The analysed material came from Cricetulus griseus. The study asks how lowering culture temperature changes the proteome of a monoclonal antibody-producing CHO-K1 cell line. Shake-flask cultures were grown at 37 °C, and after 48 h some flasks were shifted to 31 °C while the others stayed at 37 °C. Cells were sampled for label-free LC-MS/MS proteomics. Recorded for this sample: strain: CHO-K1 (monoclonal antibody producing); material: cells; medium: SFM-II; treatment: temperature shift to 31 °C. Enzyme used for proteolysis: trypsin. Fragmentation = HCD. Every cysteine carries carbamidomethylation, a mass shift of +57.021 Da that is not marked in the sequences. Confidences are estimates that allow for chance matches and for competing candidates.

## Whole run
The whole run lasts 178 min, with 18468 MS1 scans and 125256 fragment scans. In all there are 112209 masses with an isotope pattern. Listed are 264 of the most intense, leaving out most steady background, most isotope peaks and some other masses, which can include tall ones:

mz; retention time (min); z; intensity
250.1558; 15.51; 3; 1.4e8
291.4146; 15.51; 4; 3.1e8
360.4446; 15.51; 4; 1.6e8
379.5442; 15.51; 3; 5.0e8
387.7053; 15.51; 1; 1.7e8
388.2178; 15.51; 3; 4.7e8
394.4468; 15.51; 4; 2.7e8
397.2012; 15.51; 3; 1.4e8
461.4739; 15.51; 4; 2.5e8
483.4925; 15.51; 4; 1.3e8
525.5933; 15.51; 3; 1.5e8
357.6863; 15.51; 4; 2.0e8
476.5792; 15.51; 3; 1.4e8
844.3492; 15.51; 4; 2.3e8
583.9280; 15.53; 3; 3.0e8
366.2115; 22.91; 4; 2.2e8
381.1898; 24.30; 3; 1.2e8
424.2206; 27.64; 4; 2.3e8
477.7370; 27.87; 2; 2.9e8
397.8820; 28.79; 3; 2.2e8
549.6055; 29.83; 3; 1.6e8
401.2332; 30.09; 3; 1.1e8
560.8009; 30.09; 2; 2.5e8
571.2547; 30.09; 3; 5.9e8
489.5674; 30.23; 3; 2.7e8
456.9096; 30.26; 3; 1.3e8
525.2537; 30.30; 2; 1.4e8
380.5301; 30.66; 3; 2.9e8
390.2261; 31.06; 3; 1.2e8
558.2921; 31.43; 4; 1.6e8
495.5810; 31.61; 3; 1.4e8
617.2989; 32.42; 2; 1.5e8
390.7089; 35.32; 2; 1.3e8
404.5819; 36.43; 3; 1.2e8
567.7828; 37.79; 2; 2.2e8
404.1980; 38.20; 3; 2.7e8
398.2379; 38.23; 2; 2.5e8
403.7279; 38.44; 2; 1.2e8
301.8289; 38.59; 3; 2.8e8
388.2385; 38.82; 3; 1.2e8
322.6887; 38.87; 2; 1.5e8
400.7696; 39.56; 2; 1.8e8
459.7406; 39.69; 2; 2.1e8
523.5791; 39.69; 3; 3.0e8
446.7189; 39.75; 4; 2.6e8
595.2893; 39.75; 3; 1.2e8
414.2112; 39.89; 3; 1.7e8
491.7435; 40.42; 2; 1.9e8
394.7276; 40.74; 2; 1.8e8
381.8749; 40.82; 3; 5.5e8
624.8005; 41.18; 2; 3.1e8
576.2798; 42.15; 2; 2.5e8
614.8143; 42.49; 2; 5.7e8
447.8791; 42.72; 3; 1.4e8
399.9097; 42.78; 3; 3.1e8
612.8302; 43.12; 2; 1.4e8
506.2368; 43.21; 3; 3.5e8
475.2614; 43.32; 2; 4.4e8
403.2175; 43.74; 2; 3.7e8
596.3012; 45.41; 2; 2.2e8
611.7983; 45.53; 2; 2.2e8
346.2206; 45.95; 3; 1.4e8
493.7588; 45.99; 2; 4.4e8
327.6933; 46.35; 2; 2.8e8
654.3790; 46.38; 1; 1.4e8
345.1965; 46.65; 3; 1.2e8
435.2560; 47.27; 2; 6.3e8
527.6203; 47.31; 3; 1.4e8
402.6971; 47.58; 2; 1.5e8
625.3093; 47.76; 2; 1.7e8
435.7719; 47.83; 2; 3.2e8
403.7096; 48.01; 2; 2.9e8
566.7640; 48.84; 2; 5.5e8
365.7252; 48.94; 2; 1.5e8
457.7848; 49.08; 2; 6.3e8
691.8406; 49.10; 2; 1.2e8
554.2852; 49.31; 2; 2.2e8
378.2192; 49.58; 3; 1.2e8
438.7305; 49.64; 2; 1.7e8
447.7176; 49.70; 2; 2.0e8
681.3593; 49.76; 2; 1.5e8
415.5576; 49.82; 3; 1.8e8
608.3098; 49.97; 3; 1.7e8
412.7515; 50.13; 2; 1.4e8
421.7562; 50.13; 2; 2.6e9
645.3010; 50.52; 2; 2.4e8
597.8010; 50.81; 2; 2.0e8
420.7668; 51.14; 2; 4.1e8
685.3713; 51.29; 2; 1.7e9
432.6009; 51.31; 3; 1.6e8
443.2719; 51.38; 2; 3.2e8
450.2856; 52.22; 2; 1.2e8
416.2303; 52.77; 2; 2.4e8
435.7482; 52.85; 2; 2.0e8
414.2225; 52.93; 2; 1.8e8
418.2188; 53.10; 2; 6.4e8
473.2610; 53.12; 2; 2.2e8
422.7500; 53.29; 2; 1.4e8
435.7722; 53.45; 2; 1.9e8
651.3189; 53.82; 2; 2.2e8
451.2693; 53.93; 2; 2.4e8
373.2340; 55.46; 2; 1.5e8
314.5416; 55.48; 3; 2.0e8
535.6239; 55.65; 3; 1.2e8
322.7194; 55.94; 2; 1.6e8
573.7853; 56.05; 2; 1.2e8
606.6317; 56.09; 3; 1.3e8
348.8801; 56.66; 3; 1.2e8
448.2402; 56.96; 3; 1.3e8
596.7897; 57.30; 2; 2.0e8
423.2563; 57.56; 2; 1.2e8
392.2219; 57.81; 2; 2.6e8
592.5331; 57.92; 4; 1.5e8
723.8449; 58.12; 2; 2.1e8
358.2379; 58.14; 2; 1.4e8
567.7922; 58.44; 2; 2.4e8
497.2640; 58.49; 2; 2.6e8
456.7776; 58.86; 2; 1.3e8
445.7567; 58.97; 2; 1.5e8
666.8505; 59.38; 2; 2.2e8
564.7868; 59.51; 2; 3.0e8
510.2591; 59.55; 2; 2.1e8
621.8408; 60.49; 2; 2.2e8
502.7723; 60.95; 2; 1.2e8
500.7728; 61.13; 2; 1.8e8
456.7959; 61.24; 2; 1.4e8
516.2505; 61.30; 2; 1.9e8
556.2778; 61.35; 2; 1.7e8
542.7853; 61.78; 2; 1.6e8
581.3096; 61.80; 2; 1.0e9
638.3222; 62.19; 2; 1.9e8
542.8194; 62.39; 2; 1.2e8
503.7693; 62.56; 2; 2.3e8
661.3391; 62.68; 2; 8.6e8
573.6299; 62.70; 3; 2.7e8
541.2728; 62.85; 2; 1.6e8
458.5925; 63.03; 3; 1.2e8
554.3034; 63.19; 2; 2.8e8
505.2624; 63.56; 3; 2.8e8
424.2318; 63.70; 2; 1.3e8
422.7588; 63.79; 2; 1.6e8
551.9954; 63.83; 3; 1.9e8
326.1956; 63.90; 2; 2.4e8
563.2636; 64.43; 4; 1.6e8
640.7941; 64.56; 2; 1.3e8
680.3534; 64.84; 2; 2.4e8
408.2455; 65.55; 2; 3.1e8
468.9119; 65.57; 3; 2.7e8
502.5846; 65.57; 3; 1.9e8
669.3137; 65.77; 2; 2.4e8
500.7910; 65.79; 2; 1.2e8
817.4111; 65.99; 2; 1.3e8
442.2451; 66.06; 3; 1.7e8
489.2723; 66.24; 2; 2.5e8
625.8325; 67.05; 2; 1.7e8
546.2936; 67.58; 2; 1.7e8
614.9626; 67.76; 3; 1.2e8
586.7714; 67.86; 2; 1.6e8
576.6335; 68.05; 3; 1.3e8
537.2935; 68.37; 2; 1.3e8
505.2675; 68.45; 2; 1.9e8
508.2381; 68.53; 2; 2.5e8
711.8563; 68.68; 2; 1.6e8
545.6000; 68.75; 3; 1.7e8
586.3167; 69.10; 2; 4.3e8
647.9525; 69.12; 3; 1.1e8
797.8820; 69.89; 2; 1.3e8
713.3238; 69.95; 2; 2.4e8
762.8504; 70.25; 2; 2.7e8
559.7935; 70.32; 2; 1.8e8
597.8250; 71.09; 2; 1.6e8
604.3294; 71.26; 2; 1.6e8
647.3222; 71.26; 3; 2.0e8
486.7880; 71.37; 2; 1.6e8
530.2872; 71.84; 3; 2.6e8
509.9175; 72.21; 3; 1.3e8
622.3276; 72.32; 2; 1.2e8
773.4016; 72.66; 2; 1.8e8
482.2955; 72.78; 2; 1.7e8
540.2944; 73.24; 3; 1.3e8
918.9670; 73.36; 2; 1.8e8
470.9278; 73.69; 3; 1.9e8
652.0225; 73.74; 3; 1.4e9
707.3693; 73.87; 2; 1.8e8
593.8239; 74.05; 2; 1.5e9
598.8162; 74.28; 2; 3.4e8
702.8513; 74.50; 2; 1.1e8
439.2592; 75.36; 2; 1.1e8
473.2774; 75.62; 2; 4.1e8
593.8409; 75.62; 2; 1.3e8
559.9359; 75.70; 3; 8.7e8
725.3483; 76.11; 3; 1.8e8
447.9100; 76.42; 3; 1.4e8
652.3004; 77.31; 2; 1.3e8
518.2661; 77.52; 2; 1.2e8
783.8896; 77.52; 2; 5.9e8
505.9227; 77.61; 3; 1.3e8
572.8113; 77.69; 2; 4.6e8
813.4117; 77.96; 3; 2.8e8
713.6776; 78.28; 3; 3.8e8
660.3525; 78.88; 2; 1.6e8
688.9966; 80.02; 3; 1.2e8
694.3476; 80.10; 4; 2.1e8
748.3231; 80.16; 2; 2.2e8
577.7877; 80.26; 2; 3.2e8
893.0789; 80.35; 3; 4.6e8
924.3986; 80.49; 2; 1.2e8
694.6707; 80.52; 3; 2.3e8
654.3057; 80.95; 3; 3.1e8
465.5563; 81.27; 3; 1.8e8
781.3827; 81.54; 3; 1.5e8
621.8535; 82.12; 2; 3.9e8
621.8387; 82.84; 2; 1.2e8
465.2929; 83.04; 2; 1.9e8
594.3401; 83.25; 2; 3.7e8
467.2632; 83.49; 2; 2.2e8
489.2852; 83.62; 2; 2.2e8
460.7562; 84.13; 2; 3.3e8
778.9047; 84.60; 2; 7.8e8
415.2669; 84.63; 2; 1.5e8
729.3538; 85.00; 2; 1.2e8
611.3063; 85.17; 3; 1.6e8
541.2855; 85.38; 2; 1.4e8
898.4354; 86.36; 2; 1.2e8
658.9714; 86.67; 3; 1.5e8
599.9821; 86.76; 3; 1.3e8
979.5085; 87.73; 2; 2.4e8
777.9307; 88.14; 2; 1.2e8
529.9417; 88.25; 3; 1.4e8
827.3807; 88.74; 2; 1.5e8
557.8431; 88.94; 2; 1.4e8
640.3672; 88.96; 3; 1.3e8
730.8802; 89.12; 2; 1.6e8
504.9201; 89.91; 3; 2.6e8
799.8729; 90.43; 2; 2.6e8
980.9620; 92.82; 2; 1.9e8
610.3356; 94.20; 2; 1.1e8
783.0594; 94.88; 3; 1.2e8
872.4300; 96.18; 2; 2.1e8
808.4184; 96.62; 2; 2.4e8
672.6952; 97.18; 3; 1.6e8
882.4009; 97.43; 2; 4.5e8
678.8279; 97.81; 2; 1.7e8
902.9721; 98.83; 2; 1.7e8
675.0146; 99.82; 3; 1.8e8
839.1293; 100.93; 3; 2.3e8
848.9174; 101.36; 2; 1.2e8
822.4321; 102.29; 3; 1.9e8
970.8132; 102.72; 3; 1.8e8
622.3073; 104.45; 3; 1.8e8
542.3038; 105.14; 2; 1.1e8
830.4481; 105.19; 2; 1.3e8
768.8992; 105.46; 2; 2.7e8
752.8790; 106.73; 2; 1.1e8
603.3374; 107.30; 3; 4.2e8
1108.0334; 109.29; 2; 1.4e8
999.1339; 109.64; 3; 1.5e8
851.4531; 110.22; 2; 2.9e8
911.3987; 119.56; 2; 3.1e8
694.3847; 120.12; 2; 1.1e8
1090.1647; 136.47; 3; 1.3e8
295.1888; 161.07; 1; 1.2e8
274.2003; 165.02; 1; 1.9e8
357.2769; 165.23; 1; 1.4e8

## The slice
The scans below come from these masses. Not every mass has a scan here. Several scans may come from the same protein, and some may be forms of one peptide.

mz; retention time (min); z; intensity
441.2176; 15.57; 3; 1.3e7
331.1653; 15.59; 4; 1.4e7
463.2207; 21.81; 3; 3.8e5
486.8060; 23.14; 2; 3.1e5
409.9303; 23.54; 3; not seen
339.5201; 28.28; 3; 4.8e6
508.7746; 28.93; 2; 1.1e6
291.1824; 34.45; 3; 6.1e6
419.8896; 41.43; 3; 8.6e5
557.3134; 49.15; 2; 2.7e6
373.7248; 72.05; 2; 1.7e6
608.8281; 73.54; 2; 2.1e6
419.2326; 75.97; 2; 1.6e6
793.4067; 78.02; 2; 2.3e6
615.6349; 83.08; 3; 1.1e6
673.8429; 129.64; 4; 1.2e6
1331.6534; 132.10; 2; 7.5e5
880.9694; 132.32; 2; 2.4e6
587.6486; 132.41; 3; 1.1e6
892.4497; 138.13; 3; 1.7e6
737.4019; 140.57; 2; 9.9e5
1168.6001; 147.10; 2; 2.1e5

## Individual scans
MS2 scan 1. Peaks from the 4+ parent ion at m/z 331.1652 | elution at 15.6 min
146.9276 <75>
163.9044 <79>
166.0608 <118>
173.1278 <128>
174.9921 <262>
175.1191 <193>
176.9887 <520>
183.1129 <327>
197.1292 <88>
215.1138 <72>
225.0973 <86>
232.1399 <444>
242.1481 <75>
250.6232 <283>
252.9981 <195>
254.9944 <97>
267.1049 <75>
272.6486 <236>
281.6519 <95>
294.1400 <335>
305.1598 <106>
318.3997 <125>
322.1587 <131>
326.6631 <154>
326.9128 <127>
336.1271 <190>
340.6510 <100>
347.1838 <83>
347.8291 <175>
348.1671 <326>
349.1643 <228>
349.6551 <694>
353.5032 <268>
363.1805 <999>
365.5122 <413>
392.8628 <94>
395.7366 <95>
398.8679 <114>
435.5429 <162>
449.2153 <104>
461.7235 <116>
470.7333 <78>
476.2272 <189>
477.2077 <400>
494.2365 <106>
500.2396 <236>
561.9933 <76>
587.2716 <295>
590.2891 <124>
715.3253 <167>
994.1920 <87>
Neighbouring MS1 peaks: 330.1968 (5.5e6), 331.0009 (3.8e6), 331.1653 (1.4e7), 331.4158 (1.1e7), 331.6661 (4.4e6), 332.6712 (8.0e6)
Plausible peptides:
1) QVHEIQSHMGR [very strong]
Source protein: Golgi SNAP receptor complex member 2 (Gosr2, A0A8C2MW78)
Matched peaks: 175.1191 -> y1, 215.1138 -> y2-NH3, 225.0973 -> internal SH, 232.1399 -> y2, 242.1481 -> internal IQ, 250.6232 -> y4(2+), 294.1400 -> y5(2+), 326.6631 -> precursor-H2O(4+), 326.9128 -> precursor-NH3(4+), 347.1838 -> b3-H2O, 348.1671 -> b3-NH3, 349.1643 -> y6-H2O(2+), 349.6551 -> y6-NH3(2+), 363.1805 -> y3, 365.5122 -> y9(3+), 476.2272 -> b4-H2O, 477.2077 -> b4-NH3, 494.2365 -> b4, 500.2396 -> y4, 587.2716 -> y5, 590.2891 -> b5-NH3, 715.3253 -> y6

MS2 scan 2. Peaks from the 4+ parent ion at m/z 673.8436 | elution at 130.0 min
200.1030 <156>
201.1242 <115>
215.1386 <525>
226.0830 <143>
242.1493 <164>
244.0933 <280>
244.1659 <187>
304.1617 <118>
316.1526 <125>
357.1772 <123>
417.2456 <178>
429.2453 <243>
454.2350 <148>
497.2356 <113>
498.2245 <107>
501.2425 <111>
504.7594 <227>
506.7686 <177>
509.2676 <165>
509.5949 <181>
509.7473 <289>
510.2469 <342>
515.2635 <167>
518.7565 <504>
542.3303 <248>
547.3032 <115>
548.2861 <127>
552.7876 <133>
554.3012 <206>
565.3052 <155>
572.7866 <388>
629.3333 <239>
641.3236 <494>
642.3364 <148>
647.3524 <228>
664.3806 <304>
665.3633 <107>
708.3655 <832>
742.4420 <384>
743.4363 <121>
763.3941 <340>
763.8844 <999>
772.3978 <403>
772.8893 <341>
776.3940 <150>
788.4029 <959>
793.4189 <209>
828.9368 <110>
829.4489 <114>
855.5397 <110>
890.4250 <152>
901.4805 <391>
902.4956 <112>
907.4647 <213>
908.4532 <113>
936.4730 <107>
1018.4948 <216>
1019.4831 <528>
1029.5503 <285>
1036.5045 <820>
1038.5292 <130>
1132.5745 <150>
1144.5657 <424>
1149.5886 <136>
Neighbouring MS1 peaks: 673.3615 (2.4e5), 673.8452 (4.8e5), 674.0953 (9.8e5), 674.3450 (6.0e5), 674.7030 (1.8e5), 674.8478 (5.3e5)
Plausible peptides:
1) QSVHLVENEIQASIDQIFSHLER [very strong]
Source protein: Golgi SNAP receptor complex member 2 (Gosr2, A0A8C2MW78)
Matched peaks: 200.1030 -> internal QA, 201.1242 -> internal SI, 226.0830 -> internal EN-H2O, 242.1493 -> internal IQ, 244.0933 -> internal EN, 304.1617 -> y2, 316.1526 -> internal SID, 357.1772 -> internal NEI, 417.2456 -> y3, 454.2350 -> b8(2+), 506.7686 -> y8-NH3(2+), 509.7473 -> b9-H2O(2+), 510.2469 -> b9-NH3(2+), 515.2635 -> y13(3+), 518.7565 -> b9(2+), 547.3032 -> b5-H2O, 548.2861 -> b5-NH3, 554.3012 -> y4, 565.3052 -> b5, 572.7866 -> y9(2+), 629.3333 -> y10(2+), 647.3524 -> b6-NH3, 664.3806 -> b6, 708.3655 -> y12(2+), 763.3941 -> y13-H2O(2+), 763.8844 -> y13-NH3(2+), 772.3978 -> y13(2+), 776.3940 -> b7-NH3, 788.4029 -> y6, 793.4189 -> b7, 828.9368 -> y14(2+), 890.4250 -> b8-NH3, 901.4805 -> y7, 907.4647 -> b8, 1018.4948 -> b9-H2O, 1019.4831 -> b9-NH3, 1029.5503 -> y8, 1036.5045 -> b9, 1132.5745 -> b10-NH3, 1144.5657 -> y9, 1149.5886 -> b10

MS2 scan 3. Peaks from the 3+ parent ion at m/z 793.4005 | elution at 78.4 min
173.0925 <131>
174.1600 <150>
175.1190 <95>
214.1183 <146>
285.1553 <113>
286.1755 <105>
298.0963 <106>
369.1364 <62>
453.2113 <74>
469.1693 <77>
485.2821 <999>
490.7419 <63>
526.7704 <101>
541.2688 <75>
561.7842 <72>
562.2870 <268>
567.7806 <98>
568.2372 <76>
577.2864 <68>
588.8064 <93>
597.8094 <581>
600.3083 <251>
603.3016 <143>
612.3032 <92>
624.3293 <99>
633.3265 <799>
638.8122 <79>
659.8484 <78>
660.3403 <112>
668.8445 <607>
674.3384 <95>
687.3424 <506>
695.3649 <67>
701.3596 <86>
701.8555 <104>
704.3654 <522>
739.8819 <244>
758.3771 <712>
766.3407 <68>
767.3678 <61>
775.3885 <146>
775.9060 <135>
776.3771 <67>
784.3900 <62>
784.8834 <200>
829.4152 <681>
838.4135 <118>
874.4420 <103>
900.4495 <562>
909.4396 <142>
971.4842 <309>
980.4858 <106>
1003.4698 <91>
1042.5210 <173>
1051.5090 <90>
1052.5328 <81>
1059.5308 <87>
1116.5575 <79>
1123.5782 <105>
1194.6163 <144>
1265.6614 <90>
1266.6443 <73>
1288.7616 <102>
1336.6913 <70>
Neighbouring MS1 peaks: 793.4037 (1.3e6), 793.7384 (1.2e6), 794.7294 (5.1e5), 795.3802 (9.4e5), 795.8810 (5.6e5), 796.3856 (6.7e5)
Plausible peptides:
1) TALPDRPETAAAAAAAAAASDPAAAR [very strong]
Source protein: N-alpha-acetyltransferase 30 (A0A8C2LNY8)
Matched peaks: 173.0925 -> b2, 175.1190 -> y1, 214.1183 -> internal AAA, 285.1553 -> internal AAAA, 286.1755 -> b3, 485.2821 -> y5, 526.7704 -> b10(2+), 562.2870 -> b11(2+), 588.8064 -> b12-H2O(2+), 597.8094 -> b12(2+), 600.3083 -> y6, 624.3293 -> b13-H2O(2+), 633.3265 -> b13(2+), 659.8484 -> b14-H2O(2+), 660.3403 -> b14-NH3(2+), 668.8445 -> b14(2+), 687.3424 -> y7, 695.3649 -> b15-H2O(2+), 704.3654 -> b15(2+), 739.8819 -> b16(2+), 758.3771 -> y8, 775.3885 -> b17(2+), 829.4152 -> y9, 900.4495 -> y10, 971.4842 -> y11, 1042.5210 -> y12, 1052.5328 -> b10, 1123.5782 -> b11, 1194.6163 -> b12, 1265.6614 -> b13, 1336.6913 -> b14

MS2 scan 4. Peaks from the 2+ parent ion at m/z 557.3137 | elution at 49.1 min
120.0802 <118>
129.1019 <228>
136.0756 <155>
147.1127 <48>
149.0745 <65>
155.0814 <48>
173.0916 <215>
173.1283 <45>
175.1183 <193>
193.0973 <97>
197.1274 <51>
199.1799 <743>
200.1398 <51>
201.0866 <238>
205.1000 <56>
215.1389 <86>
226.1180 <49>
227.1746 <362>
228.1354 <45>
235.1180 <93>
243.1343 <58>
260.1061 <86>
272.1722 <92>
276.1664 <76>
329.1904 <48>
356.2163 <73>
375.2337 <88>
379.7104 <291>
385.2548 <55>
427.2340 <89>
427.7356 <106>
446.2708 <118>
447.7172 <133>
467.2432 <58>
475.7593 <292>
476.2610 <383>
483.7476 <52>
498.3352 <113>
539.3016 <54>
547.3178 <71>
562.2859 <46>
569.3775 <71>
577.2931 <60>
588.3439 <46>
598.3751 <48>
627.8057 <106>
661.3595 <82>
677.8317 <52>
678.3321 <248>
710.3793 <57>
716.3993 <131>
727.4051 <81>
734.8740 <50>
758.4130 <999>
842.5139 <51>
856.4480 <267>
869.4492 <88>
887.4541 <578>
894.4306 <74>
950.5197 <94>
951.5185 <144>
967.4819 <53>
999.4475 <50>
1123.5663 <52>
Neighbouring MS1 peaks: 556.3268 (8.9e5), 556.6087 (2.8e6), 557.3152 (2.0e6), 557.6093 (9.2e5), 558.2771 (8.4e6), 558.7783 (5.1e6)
Plausible peptides:
1) LIEPNTAVTR [very strong]
Source protein: 4-hydroxy-2-oxoglutarate aldolase, mitochondrial (Hoga1, A0A8C2LUT2)
Matched peaks: 155.0814 -> internal TA-H2O, 173.0916 -> internal TA, 175.1183 -> y1, 199.1799 -> a2, 215.1389 -> internal IE-CO, 227.1746 -> b2, 243.1343 -> internal IE, 276.1664 -> y2, 356.2163 -> b3, 375.2337 -> y3, 379.7104 -> y7(2+), 446.2708 -> y4, 547.3178 -> y5, 661.3595 -> y6, 758.4130 -> y7, 869.4492 -> y8-H2O, 887.4541 -> y8

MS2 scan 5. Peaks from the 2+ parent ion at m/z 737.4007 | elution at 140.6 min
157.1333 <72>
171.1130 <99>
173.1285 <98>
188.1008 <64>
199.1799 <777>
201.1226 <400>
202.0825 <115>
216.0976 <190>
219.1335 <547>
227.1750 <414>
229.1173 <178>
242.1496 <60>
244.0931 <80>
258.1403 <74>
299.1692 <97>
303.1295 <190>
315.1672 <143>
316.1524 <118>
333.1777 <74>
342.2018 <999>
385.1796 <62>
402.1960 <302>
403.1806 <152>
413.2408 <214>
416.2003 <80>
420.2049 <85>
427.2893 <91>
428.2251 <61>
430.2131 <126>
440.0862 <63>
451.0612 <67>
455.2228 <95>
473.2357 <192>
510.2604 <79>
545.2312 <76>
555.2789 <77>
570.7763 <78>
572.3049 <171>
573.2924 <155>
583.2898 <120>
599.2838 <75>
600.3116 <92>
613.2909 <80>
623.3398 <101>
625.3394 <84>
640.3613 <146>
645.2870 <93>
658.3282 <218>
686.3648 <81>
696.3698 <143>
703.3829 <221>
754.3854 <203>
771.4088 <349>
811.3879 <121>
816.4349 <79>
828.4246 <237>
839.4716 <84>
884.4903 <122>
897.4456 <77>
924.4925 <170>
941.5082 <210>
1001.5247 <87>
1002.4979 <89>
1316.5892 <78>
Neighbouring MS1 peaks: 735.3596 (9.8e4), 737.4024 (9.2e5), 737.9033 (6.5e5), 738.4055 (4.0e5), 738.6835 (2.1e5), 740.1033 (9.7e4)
Plausible peptides:
1) ILDIANMLGLSNTV [very strong]
Source protein: Golgi SNAP receptor complex member 2 (Gosr2, A0A8C2MW78)
Matched peaks: 171.1130 -> internal LG, 188.1008 -> internal NT-CO, 199.1799 -> a2, 201.1226 -> y2-H2O, 202.0825 -> internal SN, 216.0976 -> internal NT, 219.1335 -> y2, 227.1750 -> b2, 229.1173 -> internal LD, 299.1692 -> internal IAN, 303.1295 -> internal SNT, 315.1672 -> y3-H2O, 316.1524 -> y3-NH3, 333.1777 -> y3, 342.2018 -> b3, 402.1960 -> y4-H2O, 403.1806 -> y4-NH3, 413.2408 -> internal LDIA, 420.2049 -> y4, 430.2131 -> internal IANM, 572.3049 -> y6-H2O, 573.2924 -> y6-NH3, 623.3398 -> b6-NH3, 640.3613 -> b6, 686.3648 -> y7-NH3, 754.3854 -> b7-NH3, 771.4088 -> b7, 816.4349 -> y8-H2O, 884.4903 -> b8, 924.4925 -> b9-NH3, 941.5082 -> b9, 1001.5247 -> y10-H2O, 1002.4979 -> y10-NH3

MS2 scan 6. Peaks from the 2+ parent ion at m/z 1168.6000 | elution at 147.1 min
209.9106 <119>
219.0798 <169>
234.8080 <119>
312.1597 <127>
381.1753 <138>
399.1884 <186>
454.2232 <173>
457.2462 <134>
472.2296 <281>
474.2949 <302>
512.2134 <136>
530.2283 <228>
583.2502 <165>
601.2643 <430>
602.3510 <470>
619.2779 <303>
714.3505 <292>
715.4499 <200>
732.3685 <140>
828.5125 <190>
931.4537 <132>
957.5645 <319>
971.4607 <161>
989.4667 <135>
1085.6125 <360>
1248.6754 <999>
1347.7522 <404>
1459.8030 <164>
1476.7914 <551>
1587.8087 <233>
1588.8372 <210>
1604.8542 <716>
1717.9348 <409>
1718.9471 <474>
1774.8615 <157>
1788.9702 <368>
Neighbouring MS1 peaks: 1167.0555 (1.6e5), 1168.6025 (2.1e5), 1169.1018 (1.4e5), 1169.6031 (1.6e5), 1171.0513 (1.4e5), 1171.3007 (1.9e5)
Plausible peptides:
1) ESLSMAIQEVYQELIQDVLK [very strong]
Source protein: IRF4-binding protein (Def6, A0A9J7KDS9)
Matched peaks: 219.0798 -> internal SM, 312.1597 -> b3-H2O, 399.1884 -> b4-H2O, 474.2949 -> y4, 530.2283 -> b5-H2O, 601.2643 -> b6-H2O, 602.3510 -> y5, 619.2779 -> b6, 714.3505 -> b7-H2O, 732.3685 -> b7, 828.5125 -> y7, 957.5645 -> y8, 971.4607 -> b9-H2O, 989.4667 -> b9, 1085.6125 -> y9, 1248.6754 -> y10, 1347.7522 -> y11, 1476.7914 -> y12, 1587.8087 -> y13-NH3, 1604.8542 -> y13, 1717.9348 -> y14, 1718.9471 -> y14 isotope, 1788.9702 -> y15

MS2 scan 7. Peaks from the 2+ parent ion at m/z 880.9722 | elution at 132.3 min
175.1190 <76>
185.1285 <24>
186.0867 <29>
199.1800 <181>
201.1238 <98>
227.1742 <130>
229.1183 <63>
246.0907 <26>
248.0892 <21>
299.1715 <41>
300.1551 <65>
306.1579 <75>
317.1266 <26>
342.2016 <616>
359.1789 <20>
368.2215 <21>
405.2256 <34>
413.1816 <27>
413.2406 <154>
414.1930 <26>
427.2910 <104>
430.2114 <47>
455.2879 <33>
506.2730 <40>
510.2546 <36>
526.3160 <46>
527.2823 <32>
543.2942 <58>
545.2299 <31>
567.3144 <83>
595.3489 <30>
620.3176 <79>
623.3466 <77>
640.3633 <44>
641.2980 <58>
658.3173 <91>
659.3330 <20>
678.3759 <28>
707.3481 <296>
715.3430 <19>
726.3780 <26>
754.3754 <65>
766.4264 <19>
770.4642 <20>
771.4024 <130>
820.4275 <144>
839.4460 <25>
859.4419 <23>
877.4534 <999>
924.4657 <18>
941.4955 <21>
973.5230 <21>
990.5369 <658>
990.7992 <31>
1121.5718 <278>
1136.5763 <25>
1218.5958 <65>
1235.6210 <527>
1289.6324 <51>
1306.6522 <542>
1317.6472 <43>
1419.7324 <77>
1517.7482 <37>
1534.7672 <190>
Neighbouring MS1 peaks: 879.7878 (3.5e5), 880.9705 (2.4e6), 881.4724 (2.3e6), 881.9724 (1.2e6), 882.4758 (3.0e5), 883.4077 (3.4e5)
Relative to scan 5, the neutral mass is about 287.14 Da heavier. The peaks in common include that scan's b2, b3, b6, b7 and b9. Shifted by that mass: that scan's y2 to 506.2730 (y4 here), y3 to 620.3176 (y5 here), y4 to 707.3481 (y6 here).
Plausible peptides:
1) ILDIANMLGLSNTVMR [very strong]
Source protein: Golgi SNAP receptor complex member 2 (Gosr2, A0A8C2MW78)
Matched peaks: 175.1190 -> y1, 185.1285 -> internal IA, 186.0867 -> internal AN, 199.1800 -> a2, 201.1238 -> internal LS, 227.1742 -> b2, 229.1183 -> internal LD, 246.0907 -> internal NM, 299.1715 -> internal IAN, 300.1551 -> internal DIA, 306.1579 -> y2, 317.1266 -> internal ANM, 342.2016 -> b3, 405.2256 -> y3, 413.2406 -> internal LDIA, 414.1930 -> internal DIAN, 427.2910 -> a4, 430.2114 -> internal IANM, 455.2879 -> b4, 506.2730 -> y4, 526.3160 -> b5, 620.3176 -> y5, 640.3633 -> b6, 707.3481 -> y6, 754.3754 -> b7-NH3, 771.4024 -> b7, 820.4275 -> y7, 859.4419 -> y8-H2O, 877.4534 -> y8, 941.4955 -> b9, 990.5369 -> y9, 1121.5718 -> y10, 1218.5958 -> y11-NH3, 1235.6210 -> y11, 1289.6324 -> y12-NH3, 1306.6522 -> y12, 1419.7324 -> y13, 1517.7482 -> y14-NH3, 1534.7672 -> y14

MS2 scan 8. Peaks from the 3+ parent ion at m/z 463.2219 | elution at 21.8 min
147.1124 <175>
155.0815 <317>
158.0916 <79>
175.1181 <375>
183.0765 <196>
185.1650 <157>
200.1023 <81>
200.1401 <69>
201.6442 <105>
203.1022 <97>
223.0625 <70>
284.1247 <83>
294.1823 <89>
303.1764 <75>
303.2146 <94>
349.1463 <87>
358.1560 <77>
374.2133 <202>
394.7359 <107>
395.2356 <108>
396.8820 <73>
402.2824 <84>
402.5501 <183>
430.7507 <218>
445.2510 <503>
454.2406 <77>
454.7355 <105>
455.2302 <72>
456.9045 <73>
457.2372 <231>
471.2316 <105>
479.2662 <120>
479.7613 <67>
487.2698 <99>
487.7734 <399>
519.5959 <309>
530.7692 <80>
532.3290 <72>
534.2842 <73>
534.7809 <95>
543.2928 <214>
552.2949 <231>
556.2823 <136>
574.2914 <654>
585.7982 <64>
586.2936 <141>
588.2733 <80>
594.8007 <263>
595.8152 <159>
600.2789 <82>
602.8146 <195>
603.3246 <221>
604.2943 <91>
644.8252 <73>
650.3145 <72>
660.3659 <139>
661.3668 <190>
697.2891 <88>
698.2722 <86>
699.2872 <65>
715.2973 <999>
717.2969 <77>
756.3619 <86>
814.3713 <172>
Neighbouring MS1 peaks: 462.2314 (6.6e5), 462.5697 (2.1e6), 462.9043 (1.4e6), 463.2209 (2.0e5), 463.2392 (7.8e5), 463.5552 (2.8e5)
Plausible peptides:
1) QRADEDVEAAQR [very strong]
Source protein: IRF4-binding protein (Def6, A0A9J7KDS9)
Matched peaks: 158.0916 -> y1-NH3, 175.1181 -> y1, 303.1764 -> y2, 349.1463 -> b6-H2O(2+), 358.1560 -> b6(2+), 374.2133 -> y3, 445.2510 -> y4, 471.2316 -> b4, 556.2823 -> y5-H2O, 574.2914 -> y5, 600.2789 -> b5, 697.2891 -> b6-H2O, 698.2722 -> b6-NH3, 715.2973 -> b6, 814.3713 -> b7

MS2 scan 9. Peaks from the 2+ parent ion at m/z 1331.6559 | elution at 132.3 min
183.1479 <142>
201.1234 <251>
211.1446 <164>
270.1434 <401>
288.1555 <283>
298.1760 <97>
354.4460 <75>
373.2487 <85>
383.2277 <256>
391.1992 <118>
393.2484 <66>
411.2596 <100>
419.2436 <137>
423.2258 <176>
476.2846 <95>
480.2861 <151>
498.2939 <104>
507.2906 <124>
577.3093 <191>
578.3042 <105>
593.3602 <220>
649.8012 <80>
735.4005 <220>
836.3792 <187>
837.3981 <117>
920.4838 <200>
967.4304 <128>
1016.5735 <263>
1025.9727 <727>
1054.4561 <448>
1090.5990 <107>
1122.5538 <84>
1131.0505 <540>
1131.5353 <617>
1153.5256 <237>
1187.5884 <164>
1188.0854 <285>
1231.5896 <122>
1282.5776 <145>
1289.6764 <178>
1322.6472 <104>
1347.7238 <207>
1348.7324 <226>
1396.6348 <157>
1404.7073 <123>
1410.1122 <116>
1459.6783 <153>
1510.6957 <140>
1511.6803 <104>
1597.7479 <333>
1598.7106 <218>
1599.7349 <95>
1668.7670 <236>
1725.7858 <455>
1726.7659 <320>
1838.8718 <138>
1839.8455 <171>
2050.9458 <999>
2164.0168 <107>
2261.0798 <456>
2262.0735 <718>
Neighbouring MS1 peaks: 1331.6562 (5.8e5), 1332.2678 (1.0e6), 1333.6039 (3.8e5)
Plausible peptides:
1) TVSLPLPDLGASDLEVSMGSDASPFR with an M+1 precursor [very strong]
Source protein: tRNA (adenine(58)-N(1))-methyltransferase catalytic subunit TRMT61A (Trmt61a, G3H378)
Matched peaks: 183.1479 -> internal LP-CO, 201.1234 -> b2, 211.1446 -> internal LP, 270.1434 -> b3-H2O, 288.1555 -> b3, 298.1760 -> internal SLP, 383.2277 -> b4-H2O, 411.2596 -> internal SLPL, 419.2436 -> y3, 423.2258 -> internal PLPD, 480.2861 -> b5-H2O, 498.2939 -> b5, 577.3093 -> y5, 593.3602 -> b6-H2O, 836.3792 -> y8, 967.4304 -> y9, 1025.9727 -> y20(2+), 1054.4561 -> y10, 1131.0505 -> y22(2+), 1153.5256 -> y11, 1187.5884 -> y23(2+), 1188.0854 -> y23(2+) isotope, 1282.5776 -> y12, 1322.6472 -> precursor-NH3(2+), 1510.6957 -> y14, 1597.7479 -> y15, 1668.7670 -> y16, 1725.7858 -> y17, 1838.8718 -> y18, 2050.9458 -> y20, 2164.0168 -> y21, 2261.0798 -> y22, 2262.0735 -> y22 isotope

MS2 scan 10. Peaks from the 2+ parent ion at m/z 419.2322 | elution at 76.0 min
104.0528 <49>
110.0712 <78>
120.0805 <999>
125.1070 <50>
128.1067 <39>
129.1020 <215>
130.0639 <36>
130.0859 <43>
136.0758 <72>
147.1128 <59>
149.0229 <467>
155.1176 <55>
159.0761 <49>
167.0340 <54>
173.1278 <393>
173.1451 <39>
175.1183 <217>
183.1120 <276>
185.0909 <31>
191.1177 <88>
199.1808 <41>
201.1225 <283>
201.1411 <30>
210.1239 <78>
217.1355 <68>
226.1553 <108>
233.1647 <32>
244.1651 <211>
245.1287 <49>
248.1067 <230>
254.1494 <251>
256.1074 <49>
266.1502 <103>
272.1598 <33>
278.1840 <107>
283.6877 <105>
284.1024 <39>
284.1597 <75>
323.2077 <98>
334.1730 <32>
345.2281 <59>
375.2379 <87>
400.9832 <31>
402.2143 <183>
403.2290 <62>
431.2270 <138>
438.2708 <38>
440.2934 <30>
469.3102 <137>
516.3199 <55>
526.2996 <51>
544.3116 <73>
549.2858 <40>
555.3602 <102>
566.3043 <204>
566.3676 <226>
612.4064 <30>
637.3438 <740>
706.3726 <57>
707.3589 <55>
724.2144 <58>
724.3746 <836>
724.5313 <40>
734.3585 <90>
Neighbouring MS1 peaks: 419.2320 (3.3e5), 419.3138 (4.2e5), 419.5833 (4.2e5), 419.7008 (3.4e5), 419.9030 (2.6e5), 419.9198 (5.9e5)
Plausible peptides:
1) LSAFPFR [strong]
Source protein: 4-hydroxy-2-oxoglutarate aldolase, mitochondrial (Hoga1, A0A8C2LUT2)
Matched peaks: 120.0805 -> F immonium, 159.0761 -> internal SA, 173.1278 -> a2, 175.1183 -> y1, 183.1120 -> b2-H2O, 201.1225 -> b2, 244.1651 -> a3, 245.1287 -> internal FP, 254.1494 -> b3-H2O, 272.1598 -> b3, 402.2143 -> y3-NH3, 549.2858 -> y4-NH3, 566.3043 -> y4, 637.3438 -> y5, 724.3746 -> y6

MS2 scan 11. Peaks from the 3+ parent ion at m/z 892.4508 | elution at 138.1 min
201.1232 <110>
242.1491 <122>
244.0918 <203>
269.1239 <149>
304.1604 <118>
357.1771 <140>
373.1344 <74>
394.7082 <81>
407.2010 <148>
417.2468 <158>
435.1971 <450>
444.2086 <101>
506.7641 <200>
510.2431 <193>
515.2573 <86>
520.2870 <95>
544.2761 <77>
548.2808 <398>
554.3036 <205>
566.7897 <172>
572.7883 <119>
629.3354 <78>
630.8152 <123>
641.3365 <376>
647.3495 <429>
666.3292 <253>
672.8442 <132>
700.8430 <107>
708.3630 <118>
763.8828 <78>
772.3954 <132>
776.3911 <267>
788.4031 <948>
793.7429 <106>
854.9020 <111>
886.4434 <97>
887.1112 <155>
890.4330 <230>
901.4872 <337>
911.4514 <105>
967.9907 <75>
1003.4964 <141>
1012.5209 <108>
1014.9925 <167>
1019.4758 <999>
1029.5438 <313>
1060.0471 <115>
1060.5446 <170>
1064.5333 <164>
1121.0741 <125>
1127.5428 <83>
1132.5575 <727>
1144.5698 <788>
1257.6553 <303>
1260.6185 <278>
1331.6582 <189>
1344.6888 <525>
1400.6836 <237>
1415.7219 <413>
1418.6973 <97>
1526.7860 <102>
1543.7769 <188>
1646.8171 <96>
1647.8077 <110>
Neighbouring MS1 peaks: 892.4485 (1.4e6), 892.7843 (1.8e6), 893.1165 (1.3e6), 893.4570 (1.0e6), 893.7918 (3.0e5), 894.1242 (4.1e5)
Against scan 2, this peptide measures about 17.01 Da lighter. Recurring here: scan 2's y6, y7, y8, y9, y9(2+), y10(2+), y12(2+) and y13(2+). Moved by the same mass, divided by the ion's charge: that scan's b5 to 548.2808, b7 to 776.3911, b8 to 890.4330, b9 to 1019.4758, b9(2+) to 510.2431.
Plausible peptides:
1) [Gln->pyro-Glu]-QSVHLVENEIQASIDQIFSHLER [very strong]
Source protein: Golgi SNAP receptor complex member 2 (Gosr2, A0A8C2MW78)
Matched peaks: 201.1232 -> internal SI, 242.1491 -> internal IQ, 244.0918 -> internal EN, 304.1604 -> y2, 357.1771 -> internal NEI, 373.1344 -> internal ENE, 394.7082 -> y6(2+), 407.2010 -> a4, 417.2468 -> y3, 435.1971 -> b4, 444.2086 -> internal SIDQ, 506.7641 -> y8-NH3(2+), 510.2431 -> b9(2+), 520.2870 -> a5, 548.2808 -> b5, 554.3036 -> y4, 566.7897 -> b10(2+), 572.7883 -> y9(2+), 629.3354 -> y10(2+), 630.8152 -> b11(2+), 641.3365 -> y5, 647.3495 -> b6, 666.3292 -> b12(2+), 672.8442 -> y11(2+), 700.8430 -> b13-H2O(2+), 708.3630 -> y12(2+), 763.8828 -> y13-NH3(2+), 772.3954 -> y13(2+), 776.3911 -> b7, 788.4031 -> y6, 886.4434 -> precursor-H2O(3+), 890.4330 -> b8, 901.4872 -> y7, 1012.5209 -> y8-NH3, 1014.9925 -> y17(2+), 1019.4758 -> b9, 1029.5438 -> y8, 1064.5333 -> y18(2+), 1121.0741 -> y19(2+), 1127.5428 -> y9-NH3, 1132.5575 -> b10, 1144.5698 -> y9, 1257.6553 -> y10, 1260.6185 -> b11, 1331.6582 -> b12, 1344.6888 -> y11, 1400.6836 -> b13-H2O, 1415.7219 -> y12, 1418.6973 -> b13, 1543.7769 -> y13

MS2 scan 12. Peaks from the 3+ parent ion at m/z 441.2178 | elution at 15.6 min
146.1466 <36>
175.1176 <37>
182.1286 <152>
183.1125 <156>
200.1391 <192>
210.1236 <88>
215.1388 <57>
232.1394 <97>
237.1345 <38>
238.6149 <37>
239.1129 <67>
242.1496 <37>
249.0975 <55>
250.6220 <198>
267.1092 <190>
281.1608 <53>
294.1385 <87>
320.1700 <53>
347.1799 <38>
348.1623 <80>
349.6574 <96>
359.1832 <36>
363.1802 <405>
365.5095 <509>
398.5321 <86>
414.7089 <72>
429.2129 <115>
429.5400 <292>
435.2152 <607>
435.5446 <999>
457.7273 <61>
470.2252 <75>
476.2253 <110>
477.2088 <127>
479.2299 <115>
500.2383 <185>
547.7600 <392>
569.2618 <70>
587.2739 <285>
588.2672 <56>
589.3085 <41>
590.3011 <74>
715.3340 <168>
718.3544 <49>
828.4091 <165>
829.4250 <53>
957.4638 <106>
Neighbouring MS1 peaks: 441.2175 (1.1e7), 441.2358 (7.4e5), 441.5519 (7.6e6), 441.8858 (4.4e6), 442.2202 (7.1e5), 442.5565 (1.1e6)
The same neutral mass as scan 1, in a different charge state and at about the same time. Shared peaks include scan 1's y2, y3, y4, y4(2+), y5, y5(2+), y6 and y9(3+).
Plausible peptides:
1) QVHEIQSHMGR [very strong]
Source protein: Golgi SNAP receptor complex member 2 (Gosr2, A0A8C2MW78)
Matched peaks: 175.1176 -> y1, 200.1391 -> a2, 210.1236 -> b2-H2O, 232.1394 -> y2, 237.1345 -> internal VH, 238.6149 -> b4-H2O(2+), 239.1129 -> internal HE-CO, 242.1496 -> internal IQ, 249.0975 -> internal HE-H2O, 250.6220 -> y4(2+), 267.1092 -> internal HE, 294.1385 -> y5(2+), 347.1799 -> b3-H2O, 348.1623 -> b3-NH3, 349.6574 -> y6-NH3(2+), 359.1832 -> b6-H2O(2+), 363.1802 -> y3, 365.5095 -> y9(3+), 398.5321 -> y10(3+), 414.7089 -> y7(2+), 435.2152 -> precursor-H2O(3+), 435.5446 -> precursor-NH3(3+), 470.2252 -> y8-H2O(2+), 476.2253 -> b4-H2O, 477.2088 -> b4-NH3, 479.2299 -> y8(2+), 500.2383 -> y4, 547.7600 -> y9(2+), 569.2618 -> y5-H2O, 587.2739 -> y5, 589.3085 -> b5-H2O, 715.3340 -> y6, 718.3544 -> b6-NH3, 828.4091 -> y7, 957.4638 -> y8

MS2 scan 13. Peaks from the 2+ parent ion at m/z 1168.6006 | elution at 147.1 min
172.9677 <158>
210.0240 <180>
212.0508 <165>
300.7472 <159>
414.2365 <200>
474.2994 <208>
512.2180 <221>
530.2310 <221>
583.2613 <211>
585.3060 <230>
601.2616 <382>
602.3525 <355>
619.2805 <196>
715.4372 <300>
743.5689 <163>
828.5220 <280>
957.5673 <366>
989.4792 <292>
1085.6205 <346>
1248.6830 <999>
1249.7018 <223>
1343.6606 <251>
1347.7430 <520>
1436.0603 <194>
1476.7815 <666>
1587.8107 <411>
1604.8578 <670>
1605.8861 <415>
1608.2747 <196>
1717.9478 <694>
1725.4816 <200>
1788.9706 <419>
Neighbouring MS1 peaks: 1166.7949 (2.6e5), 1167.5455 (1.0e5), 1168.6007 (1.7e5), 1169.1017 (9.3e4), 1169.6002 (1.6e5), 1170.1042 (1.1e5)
The same precursor as scan 6 and at about the same time. Shared peaks include scan 6's y8, y9, y10, y11, y12, y13, y14 and y15.
Plausible peptides:
1) ESLSMAIQEVYQELIQDVLK [very strong]
Source protein: IRF4-binding protein (Def6, A0A9J7KDS9)
Matched peaks: 474.2994 -> y4, 530.2310 -> b5-H2O, 601.2616 -> b6-H2O, 602.3525 -> y5, 619.2805 -> b6, 715.4372 -> y6, 828.5220 -> y7, 957.5673 -> y8, 989.4792 -> b9, 1085.6205 -> y9, 1248.6830 -> y10, 1347.7430 -> y11, 1476.7815 -> y12, 1587.8107 -> y13-NH3, 1604.8578 -> y13, 1717.9478 -> y14, 1788.9706 -> y15

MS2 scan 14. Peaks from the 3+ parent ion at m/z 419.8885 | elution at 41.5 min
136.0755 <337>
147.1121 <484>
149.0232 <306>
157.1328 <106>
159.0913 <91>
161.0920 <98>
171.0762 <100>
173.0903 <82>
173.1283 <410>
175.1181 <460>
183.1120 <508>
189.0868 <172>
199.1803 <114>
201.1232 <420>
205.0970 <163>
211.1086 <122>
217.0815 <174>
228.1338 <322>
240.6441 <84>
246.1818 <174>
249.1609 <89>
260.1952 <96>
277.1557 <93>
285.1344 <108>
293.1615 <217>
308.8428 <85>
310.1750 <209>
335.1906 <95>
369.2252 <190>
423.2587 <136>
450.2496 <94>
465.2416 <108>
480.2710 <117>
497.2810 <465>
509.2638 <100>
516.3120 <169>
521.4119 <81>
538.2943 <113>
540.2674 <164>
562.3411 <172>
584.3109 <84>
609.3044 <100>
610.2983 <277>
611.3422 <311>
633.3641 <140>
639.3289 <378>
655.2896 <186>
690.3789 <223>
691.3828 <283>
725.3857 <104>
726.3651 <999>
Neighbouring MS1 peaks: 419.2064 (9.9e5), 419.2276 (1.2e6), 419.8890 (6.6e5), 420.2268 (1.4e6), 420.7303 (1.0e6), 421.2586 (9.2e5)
Plausible peptides: unknown

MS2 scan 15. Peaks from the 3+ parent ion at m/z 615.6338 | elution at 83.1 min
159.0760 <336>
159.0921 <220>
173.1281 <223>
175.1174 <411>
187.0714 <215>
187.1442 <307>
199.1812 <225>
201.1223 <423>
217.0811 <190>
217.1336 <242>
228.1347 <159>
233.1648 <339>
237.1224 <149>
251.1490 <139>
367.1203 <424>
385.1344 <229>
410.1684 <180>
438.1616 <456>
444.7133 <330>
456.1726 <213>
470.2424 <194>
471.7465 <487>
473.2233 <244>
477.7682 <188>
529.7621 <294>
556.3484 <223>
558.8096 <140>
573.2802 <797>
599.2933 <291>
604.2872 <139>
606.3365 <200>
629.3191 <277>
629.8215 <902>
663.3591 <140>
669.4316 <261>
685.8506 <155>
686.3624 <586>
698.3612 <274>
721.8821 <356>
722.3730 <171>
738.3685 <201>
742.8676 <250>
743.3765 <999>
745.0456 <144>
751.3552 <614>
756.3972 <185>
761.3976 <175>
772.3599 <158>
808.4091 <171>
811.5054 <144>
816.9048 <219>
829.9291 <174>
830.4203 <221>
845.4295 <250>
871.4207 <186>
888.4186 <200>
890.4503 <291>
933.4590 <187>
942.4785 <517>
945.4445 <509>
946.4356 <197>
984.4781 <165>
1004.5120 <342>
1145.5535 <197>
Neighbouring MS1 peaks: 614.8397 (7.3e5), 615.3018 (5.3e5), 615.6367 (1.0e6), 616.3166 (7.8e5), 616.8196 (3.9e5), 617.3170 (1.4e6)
Plausible peptides:
1) EGDTAILSLGHGSMMAVR [very strong]
Source protein: tRNA (adenine(58)-N(1))-methyltransferase catalytic subunit TRMT61A (Trmt61a, G3H378)
Matched peaks: 159.0760 -> a2, 175.1174 -> y1, 187.0714 -> b2, 385.1344 -> b4-H2O, 444.7133 -> y8(2+), 456.1726 -> b5-H2O, 473.2233 -> y9(2+), 529.7621 -> y10(2+), 573.2802 -> y11(2+), 629.8215 -> y12(2+), 686.3624 -> y13(2+), 721.8821 -> y14(2+), 751.3552 -> y7, 829.9291 -> y16(2+), 888.4186 -> y8, 945.4445 -> y9, 1145.5535 -> y11

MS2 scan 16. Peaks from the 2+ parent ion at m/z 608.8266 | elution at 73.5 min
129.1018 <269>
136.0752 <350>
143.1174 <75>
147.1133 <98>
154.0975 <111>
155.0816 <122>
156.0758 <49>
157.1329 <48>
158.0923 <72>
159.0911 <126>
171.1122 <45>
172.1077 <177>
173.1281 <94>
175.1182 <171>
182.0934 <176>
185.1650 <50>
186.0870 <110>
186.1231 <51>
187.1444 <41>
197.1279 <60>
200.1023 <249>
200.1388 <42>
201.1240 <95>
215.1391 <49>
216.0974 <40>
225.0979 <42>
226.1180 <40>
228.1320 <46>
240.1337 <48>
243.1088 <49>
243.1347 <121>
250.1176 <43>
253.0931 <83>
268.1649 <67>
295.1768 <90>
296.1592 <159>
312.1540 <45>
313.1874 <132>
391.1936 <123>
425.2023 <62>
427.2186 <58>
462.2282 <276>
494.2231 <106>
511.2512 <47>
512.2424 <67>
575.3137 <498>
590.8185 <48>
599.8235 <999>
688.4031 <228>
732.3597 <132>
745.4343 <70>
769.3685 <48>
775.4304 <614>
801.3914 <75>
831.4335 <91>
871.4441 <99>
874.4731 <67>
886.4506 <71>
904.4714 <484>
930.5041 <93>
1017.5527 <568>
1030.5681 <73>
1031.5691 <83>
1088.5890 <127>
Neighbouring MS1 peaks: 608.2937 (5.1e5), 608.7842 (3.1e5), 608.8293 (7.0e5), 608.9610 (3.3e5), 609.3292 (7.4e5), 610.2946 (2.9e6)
Plausible peptides:
1) QALESILASER [very strong]
Source protein: RAB3 GTPase activating protein subunit 2 (Rab3gap2, A0A8C2LGW3)
Matched peaks: 158.0923 -> y1-NH3, 172.1077 -> a2, 173.1281 -> internal SI-CO, 175.1182 -> y1, 182.0934 -> b2-H2O, 200.1023 -> b2, 201.1240 -> internal SI, 215.1391 -> internal LE-CO, 243.1347 -> internal LE, 295.1768 -> b3-H2O, 296.1592 -> b3-NH3, 313.1874 -> b3, 391.1936 -> y3, 425.2023 -> b4-NH3, 462.2282 -> y4, 511.2512 -> b5-H2O, 512.2424 -> b5-NH3, 575.3137 -> y5, 599.8235 -> precursor-H2O(2+), 688.4031 -> y6, 775.4304 -> y7, 886.4506 -> y8-H2O, 904.4714 -> y8, 1017.5527 -> y9, 1088.5890 -> y10

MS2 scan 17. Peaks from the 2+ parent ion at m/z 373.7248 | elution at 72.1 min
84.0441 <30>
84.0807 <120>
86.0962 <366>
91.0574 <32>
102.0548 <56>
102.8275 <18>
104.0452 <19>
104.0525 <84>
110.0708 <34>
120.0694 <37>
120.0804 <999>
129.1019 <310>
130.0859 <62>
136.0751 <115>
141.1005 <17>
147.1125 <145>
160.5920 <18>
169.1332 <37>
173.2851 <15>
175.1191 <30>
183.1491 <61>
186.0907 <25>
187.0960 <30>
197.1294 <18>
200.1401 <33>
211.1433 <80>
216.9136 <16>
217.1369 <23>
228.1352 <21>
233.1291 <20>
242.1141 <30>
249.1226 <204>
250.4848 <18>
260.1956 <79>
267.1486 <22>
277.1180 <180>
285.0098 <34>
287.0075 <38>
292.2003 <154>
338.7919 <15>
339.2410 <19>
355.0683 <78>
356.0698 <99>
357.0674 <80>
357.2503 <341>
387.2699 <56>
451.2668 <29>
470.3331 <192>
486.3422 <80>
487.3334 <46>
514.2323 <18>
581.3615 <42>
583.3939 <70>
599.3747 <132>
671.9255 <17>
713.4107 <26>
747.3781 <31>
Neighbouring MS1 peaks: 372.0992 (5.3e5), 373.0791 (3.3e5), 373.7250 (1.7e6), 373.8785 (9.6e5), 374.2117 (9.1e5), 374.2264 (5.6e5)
Plausible peptides: unidentified

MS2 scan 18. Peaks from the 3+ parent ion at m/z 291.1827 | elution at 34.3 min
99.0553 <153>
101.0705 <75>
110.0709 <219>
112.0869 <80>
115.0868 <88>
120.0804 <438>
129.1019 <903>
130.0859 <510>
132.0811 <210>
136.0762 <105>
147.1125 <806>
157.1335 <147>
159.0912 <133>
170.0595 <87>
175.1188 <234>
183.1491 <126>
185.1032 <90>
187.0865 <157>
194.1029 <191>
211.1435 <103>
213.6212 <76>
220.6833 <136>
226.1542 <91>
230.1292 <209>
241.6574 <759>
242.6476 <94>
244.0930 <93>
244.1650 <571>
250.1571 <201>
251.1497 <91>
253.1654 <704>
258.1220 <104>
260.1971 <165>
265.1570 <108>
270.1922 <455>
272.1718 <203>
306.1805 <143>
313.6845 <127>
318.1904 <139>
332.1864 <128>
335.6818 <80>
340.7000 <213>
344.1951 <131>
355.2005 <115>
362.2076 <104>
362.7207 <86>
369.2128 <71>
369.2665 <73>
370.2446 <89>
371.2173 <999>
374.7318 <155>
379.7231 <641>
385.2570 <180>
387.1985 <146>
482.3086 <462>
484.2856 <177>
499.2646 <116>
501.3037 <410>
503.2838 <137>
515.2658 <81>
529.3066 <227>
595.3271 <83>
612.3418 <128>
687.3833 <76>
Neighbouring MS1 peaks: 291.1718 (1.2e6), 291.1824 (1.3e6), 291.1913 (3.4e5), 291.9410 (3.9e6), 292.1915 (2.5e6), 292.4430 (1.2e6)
Plausible peptides:
1) LRVDQLK [very strong]
Source protein: Golgi SNAP receptor complex member 2 (Gosr2, A0A8C2MW78)
Matched peaks: 101.0705 -> Q immonium, 112.0869 -> R-NH3 immonium, 129.1019 -> y1-H2O, 130.0859 -> y1-NH3, 147.1125 -> y1, 242.6476 -> b4(2+), 253.1654 -> b2-NH3, 260.1971 -> y2, 270.1922 -> b2, 369.2665 -> b3, 370.2446 -> y3-H2O, 371.2173 -> y6-NH3(2+), 379.7231 -> y6(2+), 484.2856 -> b4, 499.2646 -> internal RVDQ, 503.2838 -> y4, 595.3271 -> b5-NH3, 612.3418 -> b5

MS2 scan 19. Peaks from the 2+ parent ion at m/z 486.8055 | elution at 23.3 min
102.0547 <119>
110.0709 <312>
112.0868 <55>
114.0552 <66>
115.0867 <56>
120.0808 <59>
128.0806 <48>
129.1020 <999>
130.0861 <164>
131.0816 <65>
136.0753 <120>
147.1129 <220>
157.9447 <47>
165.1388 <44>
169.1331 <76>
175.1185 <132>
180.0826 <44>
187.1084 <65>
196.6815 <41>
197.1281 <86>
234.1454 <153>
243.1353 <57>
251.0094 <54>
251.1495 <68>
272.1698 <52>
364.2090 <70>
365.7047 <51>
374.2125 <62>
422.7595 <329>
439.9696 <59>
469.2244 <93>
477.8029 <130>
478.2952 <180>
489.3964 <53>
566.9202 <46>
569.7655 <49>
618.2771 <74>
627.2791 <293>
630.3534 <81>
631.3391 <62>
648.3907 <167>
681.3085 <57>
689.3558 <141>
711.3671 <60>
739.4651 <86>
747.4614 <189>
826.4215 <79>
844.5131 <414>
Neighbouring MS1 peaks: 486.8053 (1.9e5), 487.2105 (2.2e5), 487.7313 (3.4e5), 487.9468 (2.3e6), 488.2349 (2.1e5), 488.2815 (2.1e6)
Plausible peptides:
1) KPVVTTISK [very strong]
Source protein: Cystine/glutamate transporter (H671_1g3489, A0A098KXA9)
Matched peaks: 129.1020 -> y1-H2O, 130.0861 -> y1-NH3, 147.1129 -> y1, 234.1454 -> y2, 422.7595 -> y8(2+), 477.8029 -> precursor-H2O(2+), 478.2952 -> precursor-NH3(2+), 648.3907 -> y6, 739.4651 -> b7, 747.4614 -> y7, 844.5131 -> y8

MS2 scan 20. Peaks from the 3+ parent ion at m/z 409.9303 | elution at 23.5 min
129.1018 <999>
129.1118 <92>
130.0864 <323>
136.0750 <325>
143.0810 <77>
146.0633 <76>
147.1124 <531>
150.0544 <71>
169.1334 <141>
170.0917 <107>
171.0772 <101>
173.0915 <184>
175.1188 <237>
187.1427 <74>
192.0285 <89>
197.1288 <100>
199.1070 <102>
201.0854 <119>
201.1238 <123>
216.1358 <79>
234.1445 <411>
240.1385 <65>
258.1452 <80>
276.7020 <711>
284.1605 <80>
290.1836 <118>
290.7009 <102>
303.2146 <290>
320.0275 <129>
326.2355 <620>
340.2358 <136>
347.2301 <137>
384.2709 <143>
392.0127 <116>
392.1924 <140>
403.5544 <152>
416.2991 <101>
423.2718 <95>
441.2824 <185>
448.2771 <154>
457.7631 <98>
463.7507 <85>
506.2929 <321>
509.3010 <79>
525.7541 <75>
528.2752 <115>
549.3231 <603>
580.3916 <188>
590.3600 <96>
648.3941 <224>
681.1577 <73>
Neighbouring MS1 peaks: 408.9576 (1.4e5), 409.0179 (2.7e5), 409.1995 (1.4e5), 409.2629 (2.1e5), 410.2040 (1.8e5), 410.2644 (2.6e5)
Relative to scan 19, this peptide measures about 255.17 Da heavier. Recurring here: that scan's y1, y2 and y6.
Plausible peptides:
1) VRKPVVTTISK [very strong]
Source protein: Cystine/glutamate transporter (H671_1g3489, A0A098KXA9)
Matched peaks: 129.1018 -> y1-H2O, 130.0864 -> y1-NH3, 147.1124 -> y1, 216.1358 -> y2-H2O, 234.1445 -> y2, 290.7009 -> b5(2+), 340.2358 -> b6(2+), 347.2301 -> y3, 384.2709 -> b3, 441.2824 -> b8(2+), 448.2771 -> y4, 549.3231 -> y5, 580.3916 -> b5, 648.3941 -> y6

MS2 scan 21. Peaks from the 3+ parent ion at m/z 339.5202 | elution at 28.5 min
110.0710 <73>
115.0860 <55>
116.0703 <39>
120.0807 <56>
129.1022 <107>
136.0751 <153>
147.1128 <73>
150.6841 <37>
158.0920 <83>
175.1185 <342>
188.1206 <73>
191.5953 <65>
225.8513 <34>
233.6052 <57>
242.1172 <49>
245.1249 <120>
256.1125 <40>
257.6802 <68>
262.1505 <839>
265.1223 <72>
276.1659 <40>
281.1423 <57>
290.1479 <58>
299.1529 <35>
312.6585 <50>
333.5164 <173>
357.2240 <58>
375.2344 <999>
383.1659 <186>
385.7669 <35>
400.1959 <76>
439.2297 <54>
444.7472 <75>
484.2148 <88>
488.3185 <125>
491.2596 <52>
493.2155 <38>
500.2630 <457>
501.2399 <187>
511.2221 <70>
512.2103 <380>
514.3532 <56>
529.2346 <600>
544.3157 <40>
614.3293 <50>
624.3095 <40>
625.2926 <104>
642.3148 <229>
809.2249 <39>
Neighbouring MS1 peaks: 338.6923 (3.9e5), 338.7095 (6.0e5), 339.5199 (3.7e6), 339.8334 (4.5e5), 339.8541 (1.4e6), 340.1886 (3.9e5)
Plausible peptides:
1) QRDELLSR [very strong]
Source protein: Golgi SNAP receptor complex member 2 (Gosr2, A0A8C2MW78)
Matched peaks: 158.0920 -> y1-NH3, 175.1185 -> y1, 188.1206 -> y3(2+), 191.5953 -> b3-H2O(2+), 245.1249 -> y2-NH3, 256.1125 -> b4-H2O(2+), 262.1505 -> y2, 265.1223 -> b4(2+), 312.6585 -> b5-H2O(2+), 333.5164 -> precursor-H2O(3+), 357.2240 -> y3-H2O, 375.2344 -> y3, 383.1659 -> b3-NH3, 400.1959 -> b3, 444.7472 -> y7(2+), 488.3185 -> y4, 501.2399 -> a4, 511.2221 -> b4-H2O, 512.2103 -> b4-NH3, 529.2346 -> b4, 624.3095 -> b5-H2O, 625.2926 -> b5-NH3, 642.3148 -> b5

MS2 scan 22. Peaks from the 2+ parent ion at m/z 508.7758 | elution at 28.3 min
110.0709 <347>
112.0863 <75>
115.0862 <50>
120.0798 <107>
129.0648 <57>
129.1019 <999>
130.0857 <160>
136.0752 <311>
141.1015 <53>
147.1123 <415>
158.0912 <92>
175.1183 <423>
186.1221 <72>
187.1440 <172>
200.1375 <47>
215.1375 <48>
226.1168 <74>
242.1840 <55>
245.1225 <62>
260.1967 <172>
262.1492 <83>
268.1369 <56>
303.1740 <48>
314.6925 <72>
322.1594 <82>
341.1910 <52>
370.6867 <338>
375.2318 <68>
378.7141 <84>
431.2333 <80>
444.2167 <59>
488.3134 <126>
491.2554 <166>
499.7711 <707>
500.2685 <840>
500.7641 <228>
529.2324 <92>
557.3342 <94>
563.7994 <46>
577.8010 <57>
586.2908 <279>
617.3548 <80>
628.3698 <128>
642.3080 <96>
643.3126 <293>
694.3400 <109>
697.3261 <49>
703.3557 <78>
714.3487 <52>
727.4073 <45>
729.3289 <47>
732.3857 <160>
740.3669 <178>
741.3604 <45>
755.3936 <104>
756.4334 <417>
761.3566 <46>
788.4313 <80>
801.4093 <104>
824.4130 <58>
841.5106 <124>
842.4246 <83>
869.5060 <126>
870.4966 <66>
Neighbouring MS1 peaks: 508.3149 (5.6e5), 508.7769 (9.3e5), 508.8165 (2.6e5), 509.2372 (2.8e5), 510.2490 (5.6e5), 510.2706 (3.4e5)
Same neutral mass as scan 21, at another charge and at about the same time. Shared peaks include scan 21's b4, b5, y1, y2, y3 and y4.
Plausible peptides:
1) QRDELLSR [very strong]
Source protein: Golgi SNAP receptor complex member 2 (Gosr2, A0A8C2MW78)
Matched peaks: 112.0863 -> R-NH3 immonium, 158.0912 -> y1-NH3, 175.1183 -> y1, 245.1225 -> y2-NH3, 262.1492 -> y2, 268.1369 -> b2-NH3, 375.2318 -> y3, 488.3134 -> y4, 499.7711 -> precursor-H2O(2+), 500.2685 -> precursor-NH3(2+), 529.2324 -> b4, 617.3548 -> y5, 642.3080 -> b5, 727.4073 -> a6, 732.3857 -> y6, 755.3936 -> b6, 824.4130 -> b7-H2O, 842.4246 -> b7

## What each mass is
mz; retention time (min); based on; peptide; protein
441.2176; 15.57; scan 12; QVHEIQSHMGR; Gosr2
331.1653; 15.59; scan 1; QVHEIQSHMGR; Gosr2
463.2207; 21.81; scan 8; QRADEDVEAAQR; Def6
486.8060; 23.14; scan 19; KPVVTTISK; Cystine/glutamate transporter (A0A098KXA9)
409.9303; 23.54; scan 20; VRKPVVTTISK; Cystine/glutamate transporter (A0A098KXA9)
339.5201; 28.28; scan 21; QRDELLSR; Gosr2
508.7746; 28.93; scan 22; QRDELLSR; Gosr2
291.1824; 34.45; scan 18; LRVDQLK; Gosr2
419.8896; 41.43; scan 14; not assigned; -
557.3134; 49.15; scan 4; LIEPNTAVTR; Hoga1
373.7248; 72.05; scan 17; not assigned; -
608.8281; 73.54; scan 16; QALESILASER; Rab3gap2
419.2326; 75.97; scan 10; LSAFPFR; Hoga1
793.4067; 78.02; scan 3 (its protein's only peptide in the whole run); TALPDRPETAAAAAAAAAASDPAAAR; N-alpha-acetyltransferase 30 (A0A8C2LNY8) (rests on one peptide)
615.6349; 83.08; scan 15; EGDTAILSLGHGSMMAVR; Trmt61a
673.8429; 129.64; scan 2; QSVHLVENEIQASIDQIFSHLER; Gosr2
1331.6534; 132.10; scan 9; TVSLPLPDLGASDLEVSMGSDASPFR with an M+1 precursor; Trmt61a
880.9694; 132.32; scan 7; ILDIANMLGLSNTVMR; Gosr2
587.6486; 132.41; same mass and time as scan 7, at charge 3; ILDIANMLGLSNTVMR; Gosr2
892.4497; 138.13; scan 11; [Gln->pyro-Glu]-QSVHLVENEIQASIDQIFSHLER; Gosr2
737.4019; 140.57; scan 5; ILDIANMLGLSNTV; Gosr2
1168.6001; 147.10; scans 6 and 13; ESLSMAIQEVYQELIQDVLK; Def6

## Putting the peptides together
- Scans 1, 2, 5, 7, 11, 12, 18, 21 and 22: 6 peptides of Golgi SNAP receptor complex member 2 (Gosr2, A0A8C2MW78). These scans cover residues 11-21, 28-50, 68-74, 100-107 and 165-180 of its 212 residues.
- Scans 4 and 10: 2 peptides of 4-hydroxy-2-oxoglutarate aldolase, mitochondrial (Hoga1, A0A8C2LUT2). These scans cover residues 58-64 and 266-275 of its 321 residues.
- Scans 6, 8 and 13: 2 peptides of IRF4-binding protein (Def6, A0A9J7KDS9). These scans cover residues 204-223 and 524-535 of its 634 residues.
- Scans 9 and 15: 2 peptides of tRNA (adenine(58)-N(1))-methyltransferase catalytic subunit TRMT61A (Trmt61a, G3H378). These scans cover residues 12-29 and 242-267 of its 290 residues.
- Scans 19 and 20: 2 peptides of Cystine/glutamate transporter (H671_1g3489, A0A098KXA9). These scans cover residues 2-12 of its 554 residues.